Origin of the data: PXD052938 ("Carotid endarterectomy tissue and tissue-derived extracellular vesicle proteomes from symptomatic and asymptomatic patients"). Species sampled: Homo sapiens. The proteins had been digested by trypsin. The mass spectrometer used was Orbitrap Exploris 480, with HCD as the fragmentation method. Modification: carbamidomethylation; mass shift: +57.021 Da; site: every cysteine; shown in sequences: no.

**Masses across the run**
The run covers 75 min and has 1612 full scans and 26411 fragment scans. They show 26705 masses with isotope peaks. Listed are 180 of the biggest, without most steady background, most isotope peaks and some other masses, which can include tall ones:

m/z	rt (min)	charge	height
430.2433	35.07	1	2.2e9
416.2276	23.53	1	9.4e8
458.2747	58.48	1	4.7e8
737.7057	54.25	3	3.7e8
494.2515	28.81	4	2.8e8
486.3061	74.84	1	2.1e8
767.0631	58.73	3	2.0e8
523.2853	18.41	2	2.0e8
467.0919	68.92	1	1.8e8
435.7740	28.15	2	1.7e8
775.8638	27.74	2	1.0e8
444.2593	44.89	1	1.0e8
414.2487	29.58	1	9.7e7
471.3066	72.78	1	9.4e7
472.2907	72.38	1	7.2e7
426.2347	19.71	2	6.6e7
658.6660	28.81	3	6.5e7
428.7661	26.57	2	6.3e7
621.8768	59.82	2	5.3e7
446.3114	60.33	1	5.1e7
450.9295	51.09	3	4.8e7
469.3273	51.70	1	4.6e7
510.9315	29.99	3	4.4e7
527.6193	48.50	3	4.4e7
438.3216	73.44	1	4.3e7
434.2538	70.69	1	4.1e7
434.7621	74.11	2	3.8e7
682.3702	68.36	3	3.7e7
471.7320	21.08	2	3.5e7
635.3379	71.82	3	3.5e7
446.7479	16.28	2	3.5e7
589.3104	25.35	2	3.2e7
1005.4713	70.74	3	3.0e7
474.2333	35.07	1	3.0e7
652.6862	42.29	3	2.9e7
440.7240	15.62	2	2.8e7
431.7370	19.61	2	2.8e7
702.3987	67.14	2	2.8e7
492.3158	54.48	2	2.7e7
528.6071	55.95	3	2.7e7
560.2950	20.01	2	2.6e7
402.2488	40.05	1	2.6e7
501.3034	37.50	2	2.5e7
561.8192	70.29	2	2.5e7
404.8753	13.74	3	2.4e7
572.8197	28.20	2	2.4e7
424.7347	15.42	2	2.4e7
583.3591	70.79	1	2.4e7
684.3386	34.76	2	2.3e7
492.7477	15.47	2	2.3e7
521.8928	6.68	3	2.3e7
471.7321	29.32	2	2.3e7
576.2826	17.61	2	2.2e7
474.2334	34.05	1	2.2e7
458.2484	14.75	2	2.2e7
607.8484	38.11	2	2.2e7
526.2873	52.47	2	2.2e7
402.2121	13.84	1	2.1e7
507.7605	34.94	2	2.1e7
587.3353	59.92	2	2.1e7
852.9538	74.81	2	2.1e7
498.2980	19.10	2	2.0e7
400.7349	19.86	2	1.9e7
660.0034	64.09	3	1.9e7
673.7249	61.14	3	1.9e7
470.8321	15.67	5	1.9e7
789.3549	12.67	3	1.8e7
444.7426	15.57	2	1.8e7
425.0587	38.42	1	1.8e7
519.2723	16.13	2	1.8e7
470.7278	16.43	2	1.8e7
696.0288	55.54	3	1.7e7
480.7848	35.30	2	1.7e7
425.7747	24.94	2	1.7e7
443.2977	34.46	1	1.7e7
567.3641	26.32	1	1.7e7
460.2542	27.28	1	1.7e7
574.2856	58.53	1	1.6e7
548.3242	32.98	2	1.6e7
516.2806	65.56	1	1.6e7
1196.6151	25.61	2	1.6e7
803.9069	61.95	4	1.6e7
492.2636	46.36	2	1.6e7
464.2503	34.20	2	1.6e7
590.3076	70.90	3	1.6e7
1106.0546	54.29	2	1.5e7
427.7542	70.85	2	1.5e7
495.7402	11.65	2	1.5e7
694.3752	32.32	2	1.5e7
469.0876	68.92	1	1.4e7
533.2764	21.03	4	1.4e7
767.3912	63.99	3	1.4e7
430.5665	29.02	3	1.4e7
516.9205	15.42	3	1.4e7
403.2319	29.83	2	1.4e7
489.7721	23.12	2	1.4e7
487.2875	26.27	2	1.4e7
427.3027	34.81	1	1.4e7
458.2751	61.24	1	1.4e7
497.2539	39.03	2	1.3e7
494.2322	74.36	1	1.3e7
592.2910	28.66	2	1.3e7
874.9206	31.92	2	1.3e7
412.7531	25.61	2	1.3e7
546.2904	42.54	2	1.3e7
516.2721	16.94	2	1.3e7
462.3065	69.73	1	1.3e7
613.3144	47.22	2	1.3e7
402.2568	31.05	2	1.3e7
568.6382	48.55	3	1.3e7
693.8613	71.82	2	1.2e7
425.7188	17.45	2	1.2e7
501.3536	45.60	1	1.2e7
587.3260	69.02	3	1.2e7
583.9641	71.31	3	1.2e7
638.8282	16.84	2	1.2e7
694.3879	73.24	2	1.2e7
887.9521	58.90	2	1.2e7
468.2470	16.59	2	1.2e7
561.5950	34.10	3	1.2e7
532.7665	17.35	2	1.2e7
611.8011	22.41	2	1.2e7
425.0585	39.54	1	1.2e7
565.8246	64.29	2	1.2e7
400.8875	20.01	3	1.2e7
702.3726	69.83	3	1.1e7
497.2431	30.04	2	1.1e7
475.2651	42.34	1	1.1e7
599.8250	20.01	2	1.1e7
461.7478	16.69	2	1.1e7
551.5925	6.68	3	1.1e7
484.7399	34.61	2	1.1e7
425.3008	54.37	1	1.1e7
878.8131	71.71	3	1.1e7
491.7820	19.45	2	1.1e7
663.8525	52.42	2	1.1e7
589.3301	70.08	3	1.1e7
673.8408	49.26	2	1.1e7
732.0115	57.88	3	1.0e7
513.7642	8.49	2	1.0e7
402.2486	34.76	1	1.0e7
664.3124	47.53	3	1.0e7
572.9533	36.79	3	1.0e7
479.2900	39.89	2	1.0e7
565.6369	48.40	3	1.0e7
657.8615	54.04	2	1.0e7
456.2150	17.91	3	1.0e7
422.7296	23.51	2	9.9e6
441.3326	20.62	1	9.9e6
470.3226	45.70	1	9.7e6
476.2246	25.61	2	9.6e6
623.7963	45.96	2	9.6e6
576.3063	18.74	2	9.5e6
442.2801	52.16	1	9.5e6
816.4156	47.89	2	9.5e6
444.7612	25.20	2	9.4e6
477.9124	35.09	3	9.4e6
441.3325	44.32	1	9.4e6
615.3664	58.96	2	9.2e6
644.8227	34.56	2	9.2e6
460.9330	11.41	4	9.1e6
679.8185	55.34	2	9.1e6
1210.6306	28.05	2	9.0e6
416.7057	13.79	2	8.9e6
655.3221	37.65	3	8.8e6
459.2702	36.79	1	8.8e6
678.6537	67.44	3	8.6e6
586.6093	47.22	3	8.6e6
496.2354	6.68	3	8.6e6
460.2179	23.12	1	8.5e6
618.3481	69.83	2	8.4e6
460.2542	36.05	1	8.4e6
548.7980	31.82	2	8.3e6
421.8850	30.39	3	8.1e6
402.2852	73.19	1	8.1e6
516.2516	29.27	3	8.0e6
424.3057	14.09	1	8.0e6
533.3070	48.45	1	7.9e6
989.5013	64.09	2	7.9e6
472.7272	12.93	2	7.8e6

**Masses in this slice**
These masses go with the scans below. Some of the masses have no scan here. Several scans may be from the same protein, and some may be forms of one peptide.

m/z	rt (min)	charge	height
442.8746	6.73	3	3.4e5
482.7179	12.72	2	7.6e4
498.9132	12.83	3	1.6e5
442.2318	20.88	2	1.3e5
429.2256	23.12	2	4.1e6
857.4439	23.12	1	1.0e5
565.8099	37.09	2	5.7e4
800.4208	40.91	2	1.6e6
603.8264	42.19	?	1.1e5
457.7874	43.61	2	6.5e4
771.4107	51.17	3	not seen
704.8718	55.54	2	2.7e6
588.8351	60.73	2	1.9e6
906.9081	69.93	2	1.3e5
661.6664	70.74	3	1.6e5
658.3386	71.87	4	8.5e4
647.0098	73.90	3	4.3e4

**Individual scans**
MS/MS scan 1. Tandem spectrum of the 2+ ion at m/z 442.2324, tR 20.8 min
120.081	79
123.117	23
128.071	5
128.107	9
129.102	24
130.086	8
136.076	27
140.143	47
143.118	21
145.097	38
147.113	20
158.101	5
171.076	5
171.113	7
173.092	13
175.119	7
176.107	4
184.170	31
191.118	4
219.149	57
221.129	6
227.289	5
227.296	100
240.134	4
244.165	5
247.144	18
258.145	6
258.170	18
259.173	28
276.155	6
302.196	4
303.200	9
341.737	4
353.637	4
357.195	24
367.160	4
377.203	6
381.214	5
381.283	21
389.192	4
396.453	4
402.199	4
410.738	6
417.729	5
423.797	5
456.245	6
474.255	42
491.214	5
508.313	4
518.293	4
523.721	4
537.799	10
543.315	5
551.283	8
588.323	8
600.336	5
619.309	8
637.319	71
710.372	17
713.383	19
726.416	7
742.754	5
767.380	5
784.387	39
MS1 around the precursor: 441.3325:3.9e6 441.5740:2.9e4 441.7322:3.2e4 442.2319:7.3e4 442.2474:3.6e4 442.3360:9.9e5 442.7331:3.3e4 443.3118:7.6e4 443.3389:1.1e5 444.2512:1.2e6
Best candidate: VFYPTEK
Estimated confidence: 99%
Peaks accounted for: 120.081 = F immonium, 637.319 = y_5, 219.149 = a_2, 474.255 = y_4, 784.387 = y_6, 136.076 = Y immonium, 129.102 = y_1-H2O, 147.113 = y_1, 247.144 = b_2, 130.086 = y_1-NH3, 619.309 = y_5-H2O, 377.203 = y_3, 276.155 = y_2, 258.145 = y_2-H2O, 456.245 = y_4-H2O, 491.214 = internal YPTE

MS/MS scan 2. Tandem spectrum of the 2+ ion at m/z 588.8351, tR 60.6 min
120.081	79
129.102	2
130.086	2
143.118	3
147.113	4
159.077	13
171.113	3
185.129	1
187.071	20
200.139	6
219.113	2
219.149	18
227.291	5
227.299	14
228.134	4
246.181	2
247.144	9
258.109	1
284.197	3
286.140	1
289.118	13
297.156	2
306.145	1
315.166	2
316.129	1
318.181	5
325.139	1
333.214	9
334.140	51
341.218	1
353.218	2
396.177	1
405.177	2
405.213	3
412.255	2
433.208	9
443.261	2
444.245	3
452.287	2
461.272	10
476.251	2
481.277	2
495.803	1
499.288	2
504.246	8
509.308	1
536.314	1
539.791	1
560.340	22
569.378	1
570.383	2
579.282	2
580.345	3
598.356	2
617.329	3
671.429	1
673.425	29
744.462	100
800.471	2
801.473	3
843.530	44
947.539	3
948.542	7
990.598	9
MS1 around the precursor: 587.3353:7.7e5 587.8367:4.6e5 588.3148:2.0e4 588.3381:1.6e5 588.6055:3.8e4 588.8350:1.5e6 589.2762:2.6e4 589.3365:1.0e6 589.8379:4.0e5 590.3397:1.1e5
Best candidate: DAFVAIVQSVK
Estimated confidence: 99%
Peaks accounted for: 744.462 = y_7, 120.081 = F immonium, 334.140 = b_3, 843.530 = y_8, 673.425 = y_6, 560.340 = y_5, 187.071 = b_2, 219.149 = internal FV-CO, 159.077 = a_2, 461.272 = y_4, 433.208 = b_4, 333.214 = y_3, 247.144 = internal FV, 990.598 = y_9, 504.246 = b_5, 200.139 = internal VQ-CO, 318.181 = internal AFV, 228.134 = internal VQ, 147.113 = y_1, 405.213 = a_4, 444.245 = y_4-NH3, 284.197 = internal VAI, 143.118 = internal VA-CO, 617.329 = b_6, 171.113 = internal VA, 219.113 = internal AF, 443.261 = y_4-H2O, 297.156 = internal VQS-H2O, 246.181 = y_2, 130.086 = y_1-NH3, 476.251 = a_5, 412.255 = internal AIVQ, 129.102 = y_1-H2O, 315.166 = internal VQS, 495.803 = y_9++, 341.218 = internal IVQ, 306.145 = a_3, 316.129 = b_3-H2O, 185.129 = internal AI

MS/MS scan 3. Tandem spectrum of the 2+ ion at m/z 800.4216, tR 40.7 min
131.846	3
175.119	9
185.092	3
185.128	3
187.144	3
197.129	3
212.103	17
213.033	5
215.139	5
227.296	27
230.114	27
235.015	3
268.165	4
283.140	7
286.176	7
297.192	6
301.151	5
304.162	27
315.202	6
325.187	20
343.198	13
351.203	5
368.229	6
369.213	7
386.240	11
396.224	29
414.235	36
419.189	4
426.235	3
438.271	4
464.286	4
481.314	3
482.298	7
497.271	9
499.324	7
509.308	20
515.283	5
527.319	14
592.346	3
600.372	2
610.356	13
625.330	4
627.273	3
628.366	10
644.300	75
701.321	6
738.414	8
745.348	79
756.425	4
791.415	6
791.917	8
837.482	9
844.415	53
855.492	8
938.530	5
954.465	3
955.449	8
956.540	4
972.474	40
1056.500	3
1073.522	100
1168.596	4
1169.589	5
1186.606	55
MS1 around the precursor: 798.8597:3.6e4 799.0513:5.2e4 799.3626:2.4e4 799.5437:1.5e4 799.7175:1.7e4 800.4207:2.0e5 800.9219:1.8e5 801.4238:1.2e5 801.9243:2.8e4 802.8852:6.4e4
Best candidate: GATLALTQVTPQDER
Estimated confidence: 99%
Peaks accounted for: 1073.522 = y_9, 745.348 = y_6, 644.300 = y_5, 1186.606 = y_10, 844.415 = y_7, 972.474 = y_8, 414.235 = b_5, 396.224 = b_5-H2O, 230.114 = b_3, 304.162 = y_2, 509.308 = b_6-H2O, 325.187 = b_4-H2O, 212.103 = b_3-H2O, 527.319 = b_6, 343.198 = b_4, 610.356 = b_7-H2O, 386.240 = a_5, 628.366 = b_7, 837.482 = b_9-H2O, 175.119 = y_1, 855.492 = b_9, 738.414 = b_8-H2O, 791.917 = precursor-H2O++ isotope, 955.449 = y_8-NH3, 499.324 = a_6, 286.176 = internal ATL, 791.415 = precursor-H2O++, 315.202 = a_4, 215.139 = internal TL, 1169.589 = y_10-NH3, 938.530 = b_10-H2O, 756.425 = b_8, 419.189 = y_3, 268.165 = internal ATL-H2O, 1168.596 = y_10-H2O, 956.540 = b_10, 1056.500 = y_9-NH3, 187.144 = internal TL-CO, 954.465 = y_8-H2O, 627.273 = y_5-NH3, 185.128 = internal LA, 426.235 = internal QVTP, 197.129 = internal TL-H2O, 600.372 = a_7

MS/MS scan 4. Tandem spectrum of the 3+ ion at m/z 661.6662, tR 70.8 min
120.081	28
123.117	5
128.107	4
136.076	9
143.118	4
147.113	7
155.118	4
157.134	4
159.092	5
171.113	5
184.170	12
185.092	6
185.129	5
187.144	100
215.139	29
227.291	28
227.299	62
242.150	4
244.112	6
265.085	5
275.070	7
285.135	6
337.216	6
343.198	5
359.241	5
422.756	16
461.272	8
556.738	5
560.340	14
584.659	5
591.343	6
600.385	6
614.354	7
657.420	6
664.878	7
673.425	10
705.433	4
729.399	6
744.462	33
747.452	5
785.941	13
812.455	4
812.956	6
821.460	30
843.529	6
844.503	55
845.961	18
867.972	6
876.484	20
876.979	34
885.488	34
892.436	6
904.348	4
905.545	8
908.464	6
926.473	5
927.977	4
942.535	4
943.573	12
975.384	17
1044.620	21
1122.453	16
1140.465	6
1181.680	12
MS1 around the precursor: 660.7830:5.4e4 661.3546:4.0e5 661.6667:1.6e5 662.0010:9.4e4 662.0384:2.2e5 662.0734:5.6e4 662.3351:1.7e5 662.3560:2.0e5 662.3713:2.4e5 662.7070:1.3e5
Best candidate: EM(+31.99)SGDVRDAFVAIVQSVK
Estimated confidence: 40%
Peaks accounted for: 744.462 = y_7, 120.081 = F immonium, 845.961 = y_16++, 975.384 = b_9-H2O, 1122.453 = b_10-H2O, 560.340 = y_5, 673.425 = y_6, 461.272 = y_4, 275.070 = b_2-H2O, 147.113 = y_1, 337.216 = y_6++, 1140.465 = b_10, 843.529 = y_8, 265.085 = a_2, 904.348 = b_8-H2O

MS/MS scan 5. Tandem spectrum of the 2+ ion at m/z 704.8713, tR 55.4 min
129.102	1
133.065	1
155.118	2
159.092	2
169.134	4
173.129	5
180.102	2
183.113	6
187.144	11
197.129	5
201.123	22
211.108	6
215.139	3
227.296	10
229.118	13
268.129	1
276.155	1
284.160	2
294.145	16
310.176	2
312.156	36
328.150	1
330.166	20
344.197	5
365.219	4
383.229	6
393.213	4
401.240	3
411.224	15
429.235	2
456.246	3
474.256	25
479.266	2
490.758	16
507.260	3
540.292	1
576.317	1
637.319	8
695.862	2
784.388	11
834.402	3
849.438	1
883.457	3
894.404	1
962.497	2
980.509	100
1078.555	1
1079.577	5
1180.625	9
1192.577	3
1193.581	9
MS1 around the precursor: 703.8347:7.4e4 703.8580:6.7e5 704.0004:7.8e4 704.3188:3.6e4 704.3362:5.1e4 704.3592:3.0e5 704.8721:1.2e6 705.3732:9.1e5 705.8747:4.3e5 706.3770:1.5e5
Compared with scan 1, the neutral mass is about 525.28 Da heavier. The peaks in common include scan 1's y_2, y_4, y_5 and y_6.
Best candidate: EVTVPVFYPTEK
Estimated confidence: 99%
Peaks accounted for: 980.509 = y_8, 312.156 = b_3-H2O, 474.256 = y_4, 201.123 = a_2, 330.166 = b_3, 490.758 = y_8++, 411.224 = b_4-H2O, 229.118 = b_2, 784.388 = y_6, 1180.625 = y_10, 637.319 = y_5, 211.108 = b_2-H2O, 1079.577 = y_9, 344.197 = internal PVF, 197.129 = internal VP, 169.134 = internal VP-CO, 401.240 = a_4, 883.457 = y_7, 456.246 = y_4-H2O, 507.260 = internal PVFY, 429.235 = b_4, 962.497 = y_8-H2O, 695.862 = precursor-H2O++, 540.292 = y_9++, 328.150 = internal PTE, 129.102 = y_1-H2O, 276.155 = y_2

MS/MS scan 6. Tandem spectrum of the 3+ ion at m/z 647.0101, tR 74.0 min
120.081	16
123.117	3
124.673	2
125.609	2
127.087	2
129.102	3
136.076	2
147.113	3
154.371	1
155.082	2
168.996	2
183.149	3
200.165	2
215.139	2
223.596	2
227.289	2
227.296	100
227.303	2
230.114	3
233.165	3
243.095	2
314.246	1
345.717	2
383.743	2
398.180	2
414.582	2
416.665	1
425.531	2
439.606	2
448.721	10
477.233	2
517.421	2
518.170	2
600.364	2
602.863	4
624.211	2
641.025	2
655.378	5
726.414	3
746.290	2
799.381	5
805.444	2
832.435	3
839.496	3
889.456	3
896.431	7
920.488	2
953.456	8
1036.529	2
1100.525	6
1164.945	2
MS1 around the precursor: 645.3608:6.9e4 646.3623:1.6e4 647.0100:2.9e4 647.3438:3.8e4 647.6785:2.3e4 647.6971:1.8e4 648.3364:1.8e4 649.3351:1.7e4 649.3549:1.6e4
Best candidate: TQLVNVAIFGPPW(+3.99)M(+15.99)AFK
Estimated confidence: 75%
Also possible: TQLVNVAIFGPP(+15.99)W(+3.99)MAFK - 10%
The peaks do not settle the modification site.
Fragments explained for the leading candidate: 120.081 = F immonium, 448.721 = y_7++, 953.456 = y_8, 896.431 = y_7, 1100.525 = y_9, 799.381 = y_6, 655.378 = b_6, 832.435 = y_7-CH4SO, 726.414 = b_7, 129.102 = y_1-H2O, 230.114 = b_2, 889.456 = y_8-CH4SO, 839.496 = b_8, 147.113 = y_1, 1036.529 = y_9-CH4SO, 477.233 = y_8++

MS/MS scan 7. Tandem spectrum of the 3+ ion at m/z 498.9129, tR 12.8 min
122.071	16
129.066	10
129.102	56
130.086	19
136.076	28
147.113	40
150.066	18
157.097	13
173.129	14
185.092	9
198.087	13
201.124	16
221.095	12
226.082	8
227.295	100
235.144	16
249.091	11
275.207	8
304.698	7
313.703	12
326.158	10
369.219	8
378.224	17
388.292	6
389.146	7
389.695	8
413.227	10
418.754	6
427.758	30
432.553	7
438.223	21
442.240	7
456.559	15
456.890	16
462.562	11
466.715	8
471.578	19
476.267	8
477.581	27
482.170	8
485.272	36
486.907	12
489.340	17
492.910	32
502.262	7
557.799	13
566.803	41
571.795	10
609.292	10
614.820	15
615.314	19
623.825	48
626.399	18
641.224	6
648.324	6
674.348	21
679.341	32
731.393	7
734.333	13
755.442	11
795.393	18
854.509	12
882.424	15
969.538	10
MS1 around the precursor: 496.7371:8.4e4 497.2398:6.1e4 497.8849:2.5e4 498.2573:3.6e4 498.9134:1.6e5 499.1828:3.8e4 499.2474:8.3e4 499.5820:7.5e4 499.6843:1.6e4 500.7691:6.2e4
Best candidate: M(+15.99)TNYDVEHTIKK
Estimated confidence: 99%
Peaks accounted for: 129.102 = y_1-H2O, 623.825 = y_10++, 566.803 = y_9++, 147.113 = y_1, 485.272 = y_8++, 492.910 = precursor-H2O+++, 427.758 = y_7++, 136.076 = Y immonium, 477.581 = precursor-CH4SO+++, 674.348 = y_11++, 130.086 = y_1-NH3, 615.314 = y_10-NH3++, 626.399 = y_5, 489.340 = y_4, 378.224 = y_6++, 614.820 = y_10-H2O++, 557.799 = y_9-H2O++, 313.703 = y_5++, 854.509 = y_7, 221.095 = a_2, 755.442 = y_6, 249.091 = b_2, 969.538 = y_8, 185.092 = b_2-CH4SO, 369.219 = y_6-H2O++, 275.207 = y_2, 476.267 = y_8-H2O++, 304.698 = y_5-H2O++, 388.292 = y_3, 418.754 = y_7-H2O++, 641.224 = b_5

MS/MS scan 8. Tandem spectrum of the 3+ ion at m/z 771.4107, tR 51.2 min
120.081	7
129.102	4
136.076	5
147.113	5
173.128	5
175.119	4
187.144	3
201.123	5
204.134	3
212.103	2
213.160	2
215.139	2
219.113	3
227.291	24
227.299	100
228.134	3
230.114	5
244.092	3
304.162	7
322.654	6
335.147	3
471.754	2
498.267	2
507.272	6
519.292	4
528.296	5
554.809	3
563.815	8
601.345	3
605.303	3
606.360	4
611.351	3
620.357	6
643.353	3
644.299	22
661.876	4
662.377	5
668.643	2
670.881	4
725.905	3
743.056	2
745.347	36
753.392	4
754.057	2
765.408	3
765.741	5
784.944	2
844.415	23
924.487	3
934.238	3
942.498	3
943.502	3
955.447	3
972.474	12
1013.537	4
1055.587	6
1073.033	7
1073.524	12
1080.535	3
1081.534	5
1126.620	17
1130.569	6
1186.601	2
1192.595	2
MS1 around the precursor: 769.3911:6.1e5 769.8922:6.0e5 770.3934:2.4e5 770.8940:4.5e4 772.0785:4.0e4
Compared with scan 3, this peptide measures about 712.38 Da heavier. Recurring here: that scan's y_1, y_2, y_5, y_6, y_7, y_8, y_9 and y_10. Moved by the same mass: scan 3's b_3 to 942.498 (b_9 here), b_4 to 1055.587 (b_10 here), b_5 to 1126.620 (b_11 here).
Best candidate: LSLQDRGATLALTQVTPQDER
Estimated confidence: 99%
Peaks accounted for: 745.347 = y_6, 844.415 = y_7, 644.299 = y_5, 1126.620 = b_11, 1073.524 = y_9, 972.474 = y_8, 563.815 = b_11++, 304.162 = y_2, 322.654 = y_5++, 620.357 = b_12++, 1055.587 = b_10, 528.296 = b_10++, 201.123 = b_2, 765.741 = precursor-NH3+++, 230.114 = internal TQ, 662.377 = b_13-H2O++ isotope, 173.128 = a_2, 753.392 = b_7-NH3, 661.876 = b_13-H2O++, 670.881 = b_13++, 175.119 = y_1, 519.292 = b_10-H2O++, 924.487 = b_9-H2O, 554.809 = b_11-H2O++, 228.134 = internal QV, 955.447 = y_8-NH3, 611.351 = b_12-H2O++, 943.502 = b_9 isotope, 244.092 = internal QD, 942.498 = b_9, 187.144 = internal TL-CO, 725.905 = b_14-H2O++, 765.408 = precursor-H2O+++, 212.103 = internal TQ-H2O, 471.754 = b_9++, 215.139 = internal TL, 1186.601 = y_10

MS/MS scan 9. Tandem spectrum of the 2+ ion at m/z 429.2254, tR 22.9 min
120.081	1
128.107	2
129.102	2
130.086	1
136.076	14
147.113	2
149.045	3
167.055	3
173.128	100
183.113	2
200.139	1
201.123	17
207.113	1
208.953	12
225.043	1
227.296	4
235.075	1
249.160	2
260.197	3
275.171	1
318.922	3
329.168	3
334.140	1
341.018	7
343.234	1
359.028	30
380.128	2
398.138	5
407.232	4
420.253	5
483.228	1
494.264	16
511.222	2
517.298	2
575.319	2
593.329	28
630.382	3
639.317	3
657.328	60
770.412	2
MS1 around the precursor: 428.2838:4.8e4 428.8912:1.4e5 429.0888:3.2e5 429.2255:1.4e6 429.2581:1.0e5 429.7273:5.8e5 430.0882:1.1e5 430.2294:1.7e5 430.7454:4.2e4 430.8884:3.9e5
Best candidate: SLYSM(+15.99)IK
Estimated confidence: 99%
Peaks accounted for: 173.128 = a_2, 657.328 = y_5, 593.329 = y_5-CH4SO, 201.123 = b_2, 494.264 = y_4, 136.076 = Y immonium, 398.138 = internal YSM(+15.99), 407.232 = y_3, 260.197 = y_2, 639.317 = y_5-H2O, 329.168 = y_5++, 380.128 = internal YSM(+15.99)-H2O, 147.113 = y_1, 129.102 = y_1-H2O, 183.113 = b_2-H2O, 511.222 = internal LYSM(+15.99), 770.412 = y_6, 235.075 = internal SM(+15.99), 130.086 = y_1-NH3, 343.234 = y_3-CH4SO

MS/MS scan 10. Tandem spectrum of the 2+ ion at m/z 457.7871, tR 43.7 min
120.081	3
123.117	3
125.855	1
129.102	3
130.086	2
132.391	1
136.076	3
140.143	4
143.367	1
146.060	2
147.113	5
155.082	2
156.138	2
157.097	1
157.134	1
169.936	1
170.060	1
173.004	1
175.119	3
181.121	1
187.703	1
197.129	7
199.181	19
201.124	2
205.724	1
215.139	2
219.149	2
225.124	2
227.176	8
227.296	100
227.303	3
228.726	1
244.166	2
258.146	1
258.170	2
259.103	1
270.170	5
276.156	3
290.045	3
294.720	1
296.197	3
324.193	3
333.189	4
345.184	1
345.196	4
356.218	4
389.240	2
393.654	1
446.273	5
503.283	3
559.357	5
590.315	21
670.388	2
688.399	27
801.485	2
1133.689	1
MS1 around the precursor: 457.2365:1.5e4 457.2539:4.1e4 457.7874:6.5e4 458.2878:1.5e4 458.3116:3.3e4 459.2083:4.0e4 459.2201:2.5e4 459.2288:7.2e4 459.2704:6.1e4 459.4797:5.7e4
Best candidate: LIEILASR
Estimated confidence: 99%
Peaks accounted for: 688.399 = y_6, 199.181 = a_2, 227.176 = b_2, 559.357 = y_5, 446.273 = y_4, 356.218 = b_3, 333.189 = y_3, 175.119 = y_1, 670.388 = y_6-H2O, 801.485 = y_7

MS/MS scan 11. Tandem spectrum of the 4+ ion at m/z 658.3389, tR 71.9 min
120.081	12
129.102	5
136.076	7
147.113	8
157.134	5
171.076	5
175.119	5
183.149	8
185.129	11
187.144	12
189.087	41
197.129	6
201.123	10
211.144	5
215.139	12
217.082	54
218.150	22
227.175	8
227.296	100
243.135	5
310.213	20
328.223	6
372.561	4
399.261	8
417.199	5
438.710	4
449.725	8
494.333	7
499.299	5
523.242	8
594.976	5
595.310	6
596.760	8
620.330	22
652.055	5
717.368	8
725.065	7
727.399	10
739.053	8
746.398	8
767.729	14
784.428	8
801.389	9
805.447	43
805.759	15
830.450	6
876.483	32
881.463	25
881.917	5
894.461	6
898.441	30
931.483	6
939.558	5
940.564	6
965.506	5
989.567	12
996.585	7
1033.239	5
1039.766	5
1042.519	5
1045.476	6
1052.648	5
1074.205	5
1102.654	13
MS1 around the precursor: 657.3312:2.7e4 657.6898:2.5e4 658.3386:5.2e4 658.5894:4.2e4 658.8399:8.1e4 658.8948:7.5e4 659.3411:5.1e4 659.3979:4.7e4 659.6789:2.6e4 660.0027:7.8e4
Best candidate: SEISGDLARLILGLM(+15.99)M(+15.99)PPAHYDAK
Estimated confidence: 90%
Peaks accounted for: 217.082 = b_2, 189.087 = a_2, 898.441 = y_8, 218.150 = y_2, 767.729 = y_21+++, 201.123 = y_2-NH3, 801.389 = y_7, 523.242 = y_9++, 784.428 = b_15-H2O++, 596.760 = y_10++, 147.113 = y_1, 449.725 = y_8++, 136.076 = Y immonium, 1045.476 = y_9, 129.102 = y_1-H2O, 417.199 = b_4

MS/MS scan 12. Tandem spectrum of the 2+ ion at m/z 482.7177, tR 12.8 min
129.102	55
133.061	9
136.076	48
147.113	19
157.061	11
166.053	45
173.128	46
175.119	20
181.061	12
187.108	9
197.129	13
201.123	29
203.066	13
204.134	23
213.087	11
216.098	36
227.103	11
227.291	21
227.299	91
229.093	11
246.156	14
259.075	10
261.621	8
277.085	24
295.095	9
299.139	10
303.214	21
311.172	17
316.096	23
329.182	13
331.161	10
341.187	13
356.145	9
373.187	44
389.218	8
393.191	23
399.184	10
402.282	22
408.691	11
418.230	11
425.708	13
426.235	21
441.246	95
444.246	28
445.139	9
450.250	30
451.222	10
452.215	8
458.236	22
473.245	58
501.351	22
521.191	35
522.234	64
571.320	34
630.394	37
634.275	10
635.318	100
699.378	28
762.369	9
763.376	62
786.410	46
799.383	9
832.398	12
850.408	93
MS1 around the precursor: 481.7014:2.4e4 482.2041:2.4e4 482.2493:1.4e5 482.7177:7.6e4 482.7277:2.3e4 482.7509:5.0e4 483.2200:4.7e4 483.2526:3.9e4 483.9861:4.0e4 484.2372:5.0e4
Best candidate: SDKLPEEM(+15.99)
Estimated confidence: 75%
Peaks accounted for: 166.053 = y_1, 521.191 = y_4, 444.246 = b_4, 277.085 = y_2-H2O, 426.235 = b_4-H2O, 203.066 = b_2, 634.275 = y_5, 331.161 = b_3, 799.383 = b_7, 295.095 = y_2, 762.369 = y_6

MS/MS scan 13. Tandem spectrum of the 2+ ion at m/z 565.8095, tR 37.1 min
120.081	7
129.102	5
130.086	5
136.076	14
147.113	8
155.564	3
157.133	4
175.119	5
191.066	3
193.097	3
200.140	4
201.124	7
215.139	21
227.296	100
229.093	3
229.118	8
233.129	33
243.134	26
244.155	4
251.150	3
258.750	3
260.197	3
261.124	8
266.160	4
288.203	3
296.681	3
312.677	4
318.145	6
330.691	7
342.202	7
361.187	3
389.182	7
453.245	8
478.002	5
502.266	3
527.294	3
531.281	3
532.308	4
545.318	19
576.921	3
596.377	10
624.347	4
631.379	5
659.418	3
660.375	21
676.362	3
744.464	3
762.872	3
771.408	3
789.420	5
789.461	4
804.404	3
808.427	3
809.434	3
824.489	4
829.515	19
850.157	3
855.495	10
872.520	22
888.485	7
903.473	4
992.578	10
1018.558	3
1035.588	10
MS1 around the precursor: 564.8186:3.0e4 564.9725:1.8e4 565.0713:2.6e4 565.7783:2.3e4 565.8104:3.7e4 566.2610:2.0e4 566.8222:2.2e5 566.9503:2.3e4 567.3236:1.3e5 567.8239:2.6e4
Best candidate: LEVEPVGM(+15.99)LK
Estimated confidence: 85%
Also possible: LEVEP(+15.99)VGMLK - 15%
The peaks do not settle the modification site.
Fragments explained for the leading candidate: 243.134 = b_2, 215.139 = a_2, 660.375 = y_6, 596.377 = y_6-CH4SO, 147.113 = y_1, 330.691 = y_6++, 888.485 = y_8, 342.202 = b_3, 129.102 = y_1-H2O, 789.420 = y_7, 130.086 = y_1-NH3, 824.489 = y_8-CH4SO, 771.408 = y_7-H2O, 260.197 = y_2

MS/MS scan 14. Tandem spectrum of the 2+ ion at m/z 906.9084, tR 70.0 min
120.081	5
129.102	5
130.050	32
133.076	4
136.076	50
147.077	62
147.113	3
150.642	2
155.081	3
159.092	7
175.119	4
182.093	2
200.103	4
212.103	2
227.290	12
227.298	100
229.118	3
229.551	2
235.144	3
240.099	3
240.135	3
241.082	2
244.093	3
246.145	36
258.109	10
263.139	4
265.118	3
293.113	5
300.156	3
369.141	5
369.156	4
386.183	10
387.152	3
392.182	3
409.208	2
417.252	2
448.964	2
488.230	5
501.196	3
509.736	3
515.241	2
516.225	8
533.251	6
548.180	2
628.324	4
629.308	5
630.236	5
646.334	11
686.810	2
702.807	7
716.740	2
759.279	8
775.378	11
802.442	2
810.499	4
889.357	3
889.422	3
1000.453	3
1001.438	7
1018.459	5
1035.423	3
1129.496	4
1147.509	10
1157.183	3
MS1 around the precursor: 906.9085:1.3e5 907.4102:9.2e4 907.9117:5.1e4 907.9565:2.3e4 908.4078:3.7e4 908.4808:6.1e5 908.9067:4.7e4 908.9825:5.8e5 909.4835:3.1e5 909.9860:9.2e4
Best candidate: QAWFIENEEQEYVQ
Estimated confidence: 99%
Peaks accounted for: 147.077 = y_1, 136.076 = Y immonium, 246.145 = y_2, 130.050 = y_1-NH3, 646.334 = b_5, 775.378 = b_6, 386.183 = b_3, 258.109 = internal EQ, 1147.509 = b_9, 516.225 = b_4-NH3, 159.092 = W immonium, 1001.438 = b_8-NH3, 533.251 = b_4, 629.308 = b_5-NH3, 120.081 = F immonium, 293.113 = internal EY, 1018.459 = b_8, 369.141 = internal EEQ-H2O, 1129.496 = b_9-H2O, 369.156 = b_3-NH3, 200.103 = b_2, 263.139 = internal YV, 628.324 = b_5-H2O, 244.093 = internal EN, 387.152 = internal EEQ, 889.422 = b_7, 240.099 = internal EQ-H2O, 265.118 = internal EY-CO, 229.118 = y_2-NH3, 501.196 = internal NEEQ, 235.144 = internal YV-CO, 1000.453 = b_8-H2O, 392.182 = y_3-NH3, 409.208 = y_3, 515.241 = b_4-H2O, 182.093 = b_2-H2O

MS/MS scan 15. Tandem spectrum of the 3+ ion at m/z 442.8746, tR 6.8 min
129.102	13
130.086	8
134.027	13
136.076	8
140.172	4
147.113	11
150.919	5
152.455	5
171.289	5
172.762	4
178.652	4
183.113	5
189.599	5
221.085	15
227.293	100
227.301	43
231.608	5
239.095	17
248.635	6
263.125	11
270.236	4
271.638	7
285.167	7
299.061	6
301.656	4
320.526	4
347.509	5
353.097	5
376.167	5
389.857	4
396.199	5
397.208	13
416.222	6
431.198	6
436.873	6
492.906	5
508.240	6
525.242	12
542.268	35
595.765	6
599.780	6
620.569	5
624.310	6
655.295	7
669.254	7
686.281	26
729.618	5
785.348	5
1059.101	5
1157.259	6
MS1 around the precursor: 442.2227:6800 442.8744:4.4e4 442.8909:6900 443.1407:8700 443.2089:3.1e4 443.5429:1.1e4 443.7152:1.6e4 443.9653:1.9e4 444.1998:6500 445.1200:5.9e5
Best candidate: QRQEVCQ(+0.98)SYK
Estimated confidence: 99%
Peaks accounted for: 542.268 = b_4, 686.281 = y_5, 397.208 = y_3, 129.102 = y_1-H2O, 525.242 = b_4-NH3, 147.113 = y_1, 263.125 = b_4-NH3++, 130.086 = y_1-NH3, 136.076 = Y immonium, 271.638 = b_4++, 285.167 = b_2, 669.254 = y_5-NH3, 599.780 = y_9++, 436.873 = precursor-H2O+++, 624.310 = b_5-NH3, 508.240 = y_4-H2O, 785.348 = y_6, 396.199 = b_3-NH3

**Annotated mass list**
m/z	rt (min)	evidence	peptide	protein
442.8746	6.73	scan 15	QRQEVCQ(+0.98)SYK	ANXA6
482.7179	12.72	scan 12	SDKLPEEM(+15.99) (uncertain)	MCAM, if the peptide is right
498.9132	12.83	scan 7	M(+15.99)TNYDVEHTIKK	ANXA6
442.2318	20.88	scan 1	VFYPTEK	MCAM
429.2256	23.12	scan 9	SLYSM(+15.99)IK	ANXA6 (or a close relative)
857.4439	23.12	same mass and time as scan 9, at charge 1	SLYSM(+15.99)IK	ANXA6 (or a close relative)
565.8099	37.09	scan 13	LEVEPVGM(+15.99)LK (site uncertain)	MCAM
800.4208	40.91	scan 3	GATLALTQVTPQDER	MCAM
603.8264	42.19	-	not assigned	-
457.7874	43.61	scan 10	LIEILASR	ANXA6 (or a close relative)
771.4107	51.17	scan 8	LSLQDRGATLALTQVTPQDER	MCAM
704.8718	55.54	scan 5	EVTVPVFYPTEK	MCAM
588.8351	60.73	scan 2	DAFVAIVQSVK	ANXA6
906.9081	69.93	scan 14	QAWFIENEEQEYVQ	ANXA1
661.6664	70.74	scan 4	EM(+31.99)SGDVRDAFVAIVQSVK (only a guess)	ANXA6, if the peptide is right
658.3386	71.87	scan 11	SEISGDLARLILGLM(+15.99)M(+15.99)PPAHYDAK	ANXA6
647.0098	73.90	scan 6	TQLVNVAIFGPPW(+3.99)M(+15.99)AFK (site uncertain)	MCAM

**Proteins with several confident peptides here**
- Scans 1, 3, 5, 6, 8 and 13: 6 peptides of Cell surface glycoprotein MUC18 (MCAM, P43121). These scans cover residues 92-112, 240-251, 254-263 and 420-436 of its 646 residues. Scan 12 may belong here too.
- Scans 2, 7, 9, 10, 11 and 15: 6 peptides of Annexin A6 (ANXA6, P08133). These scans cover residues 54-63, 115-122, 300-306, 419-442, 569-580 and 588-598 of its 673 residues. 2 of the peptides could also come from a close relative. Scan 4 may belong here too.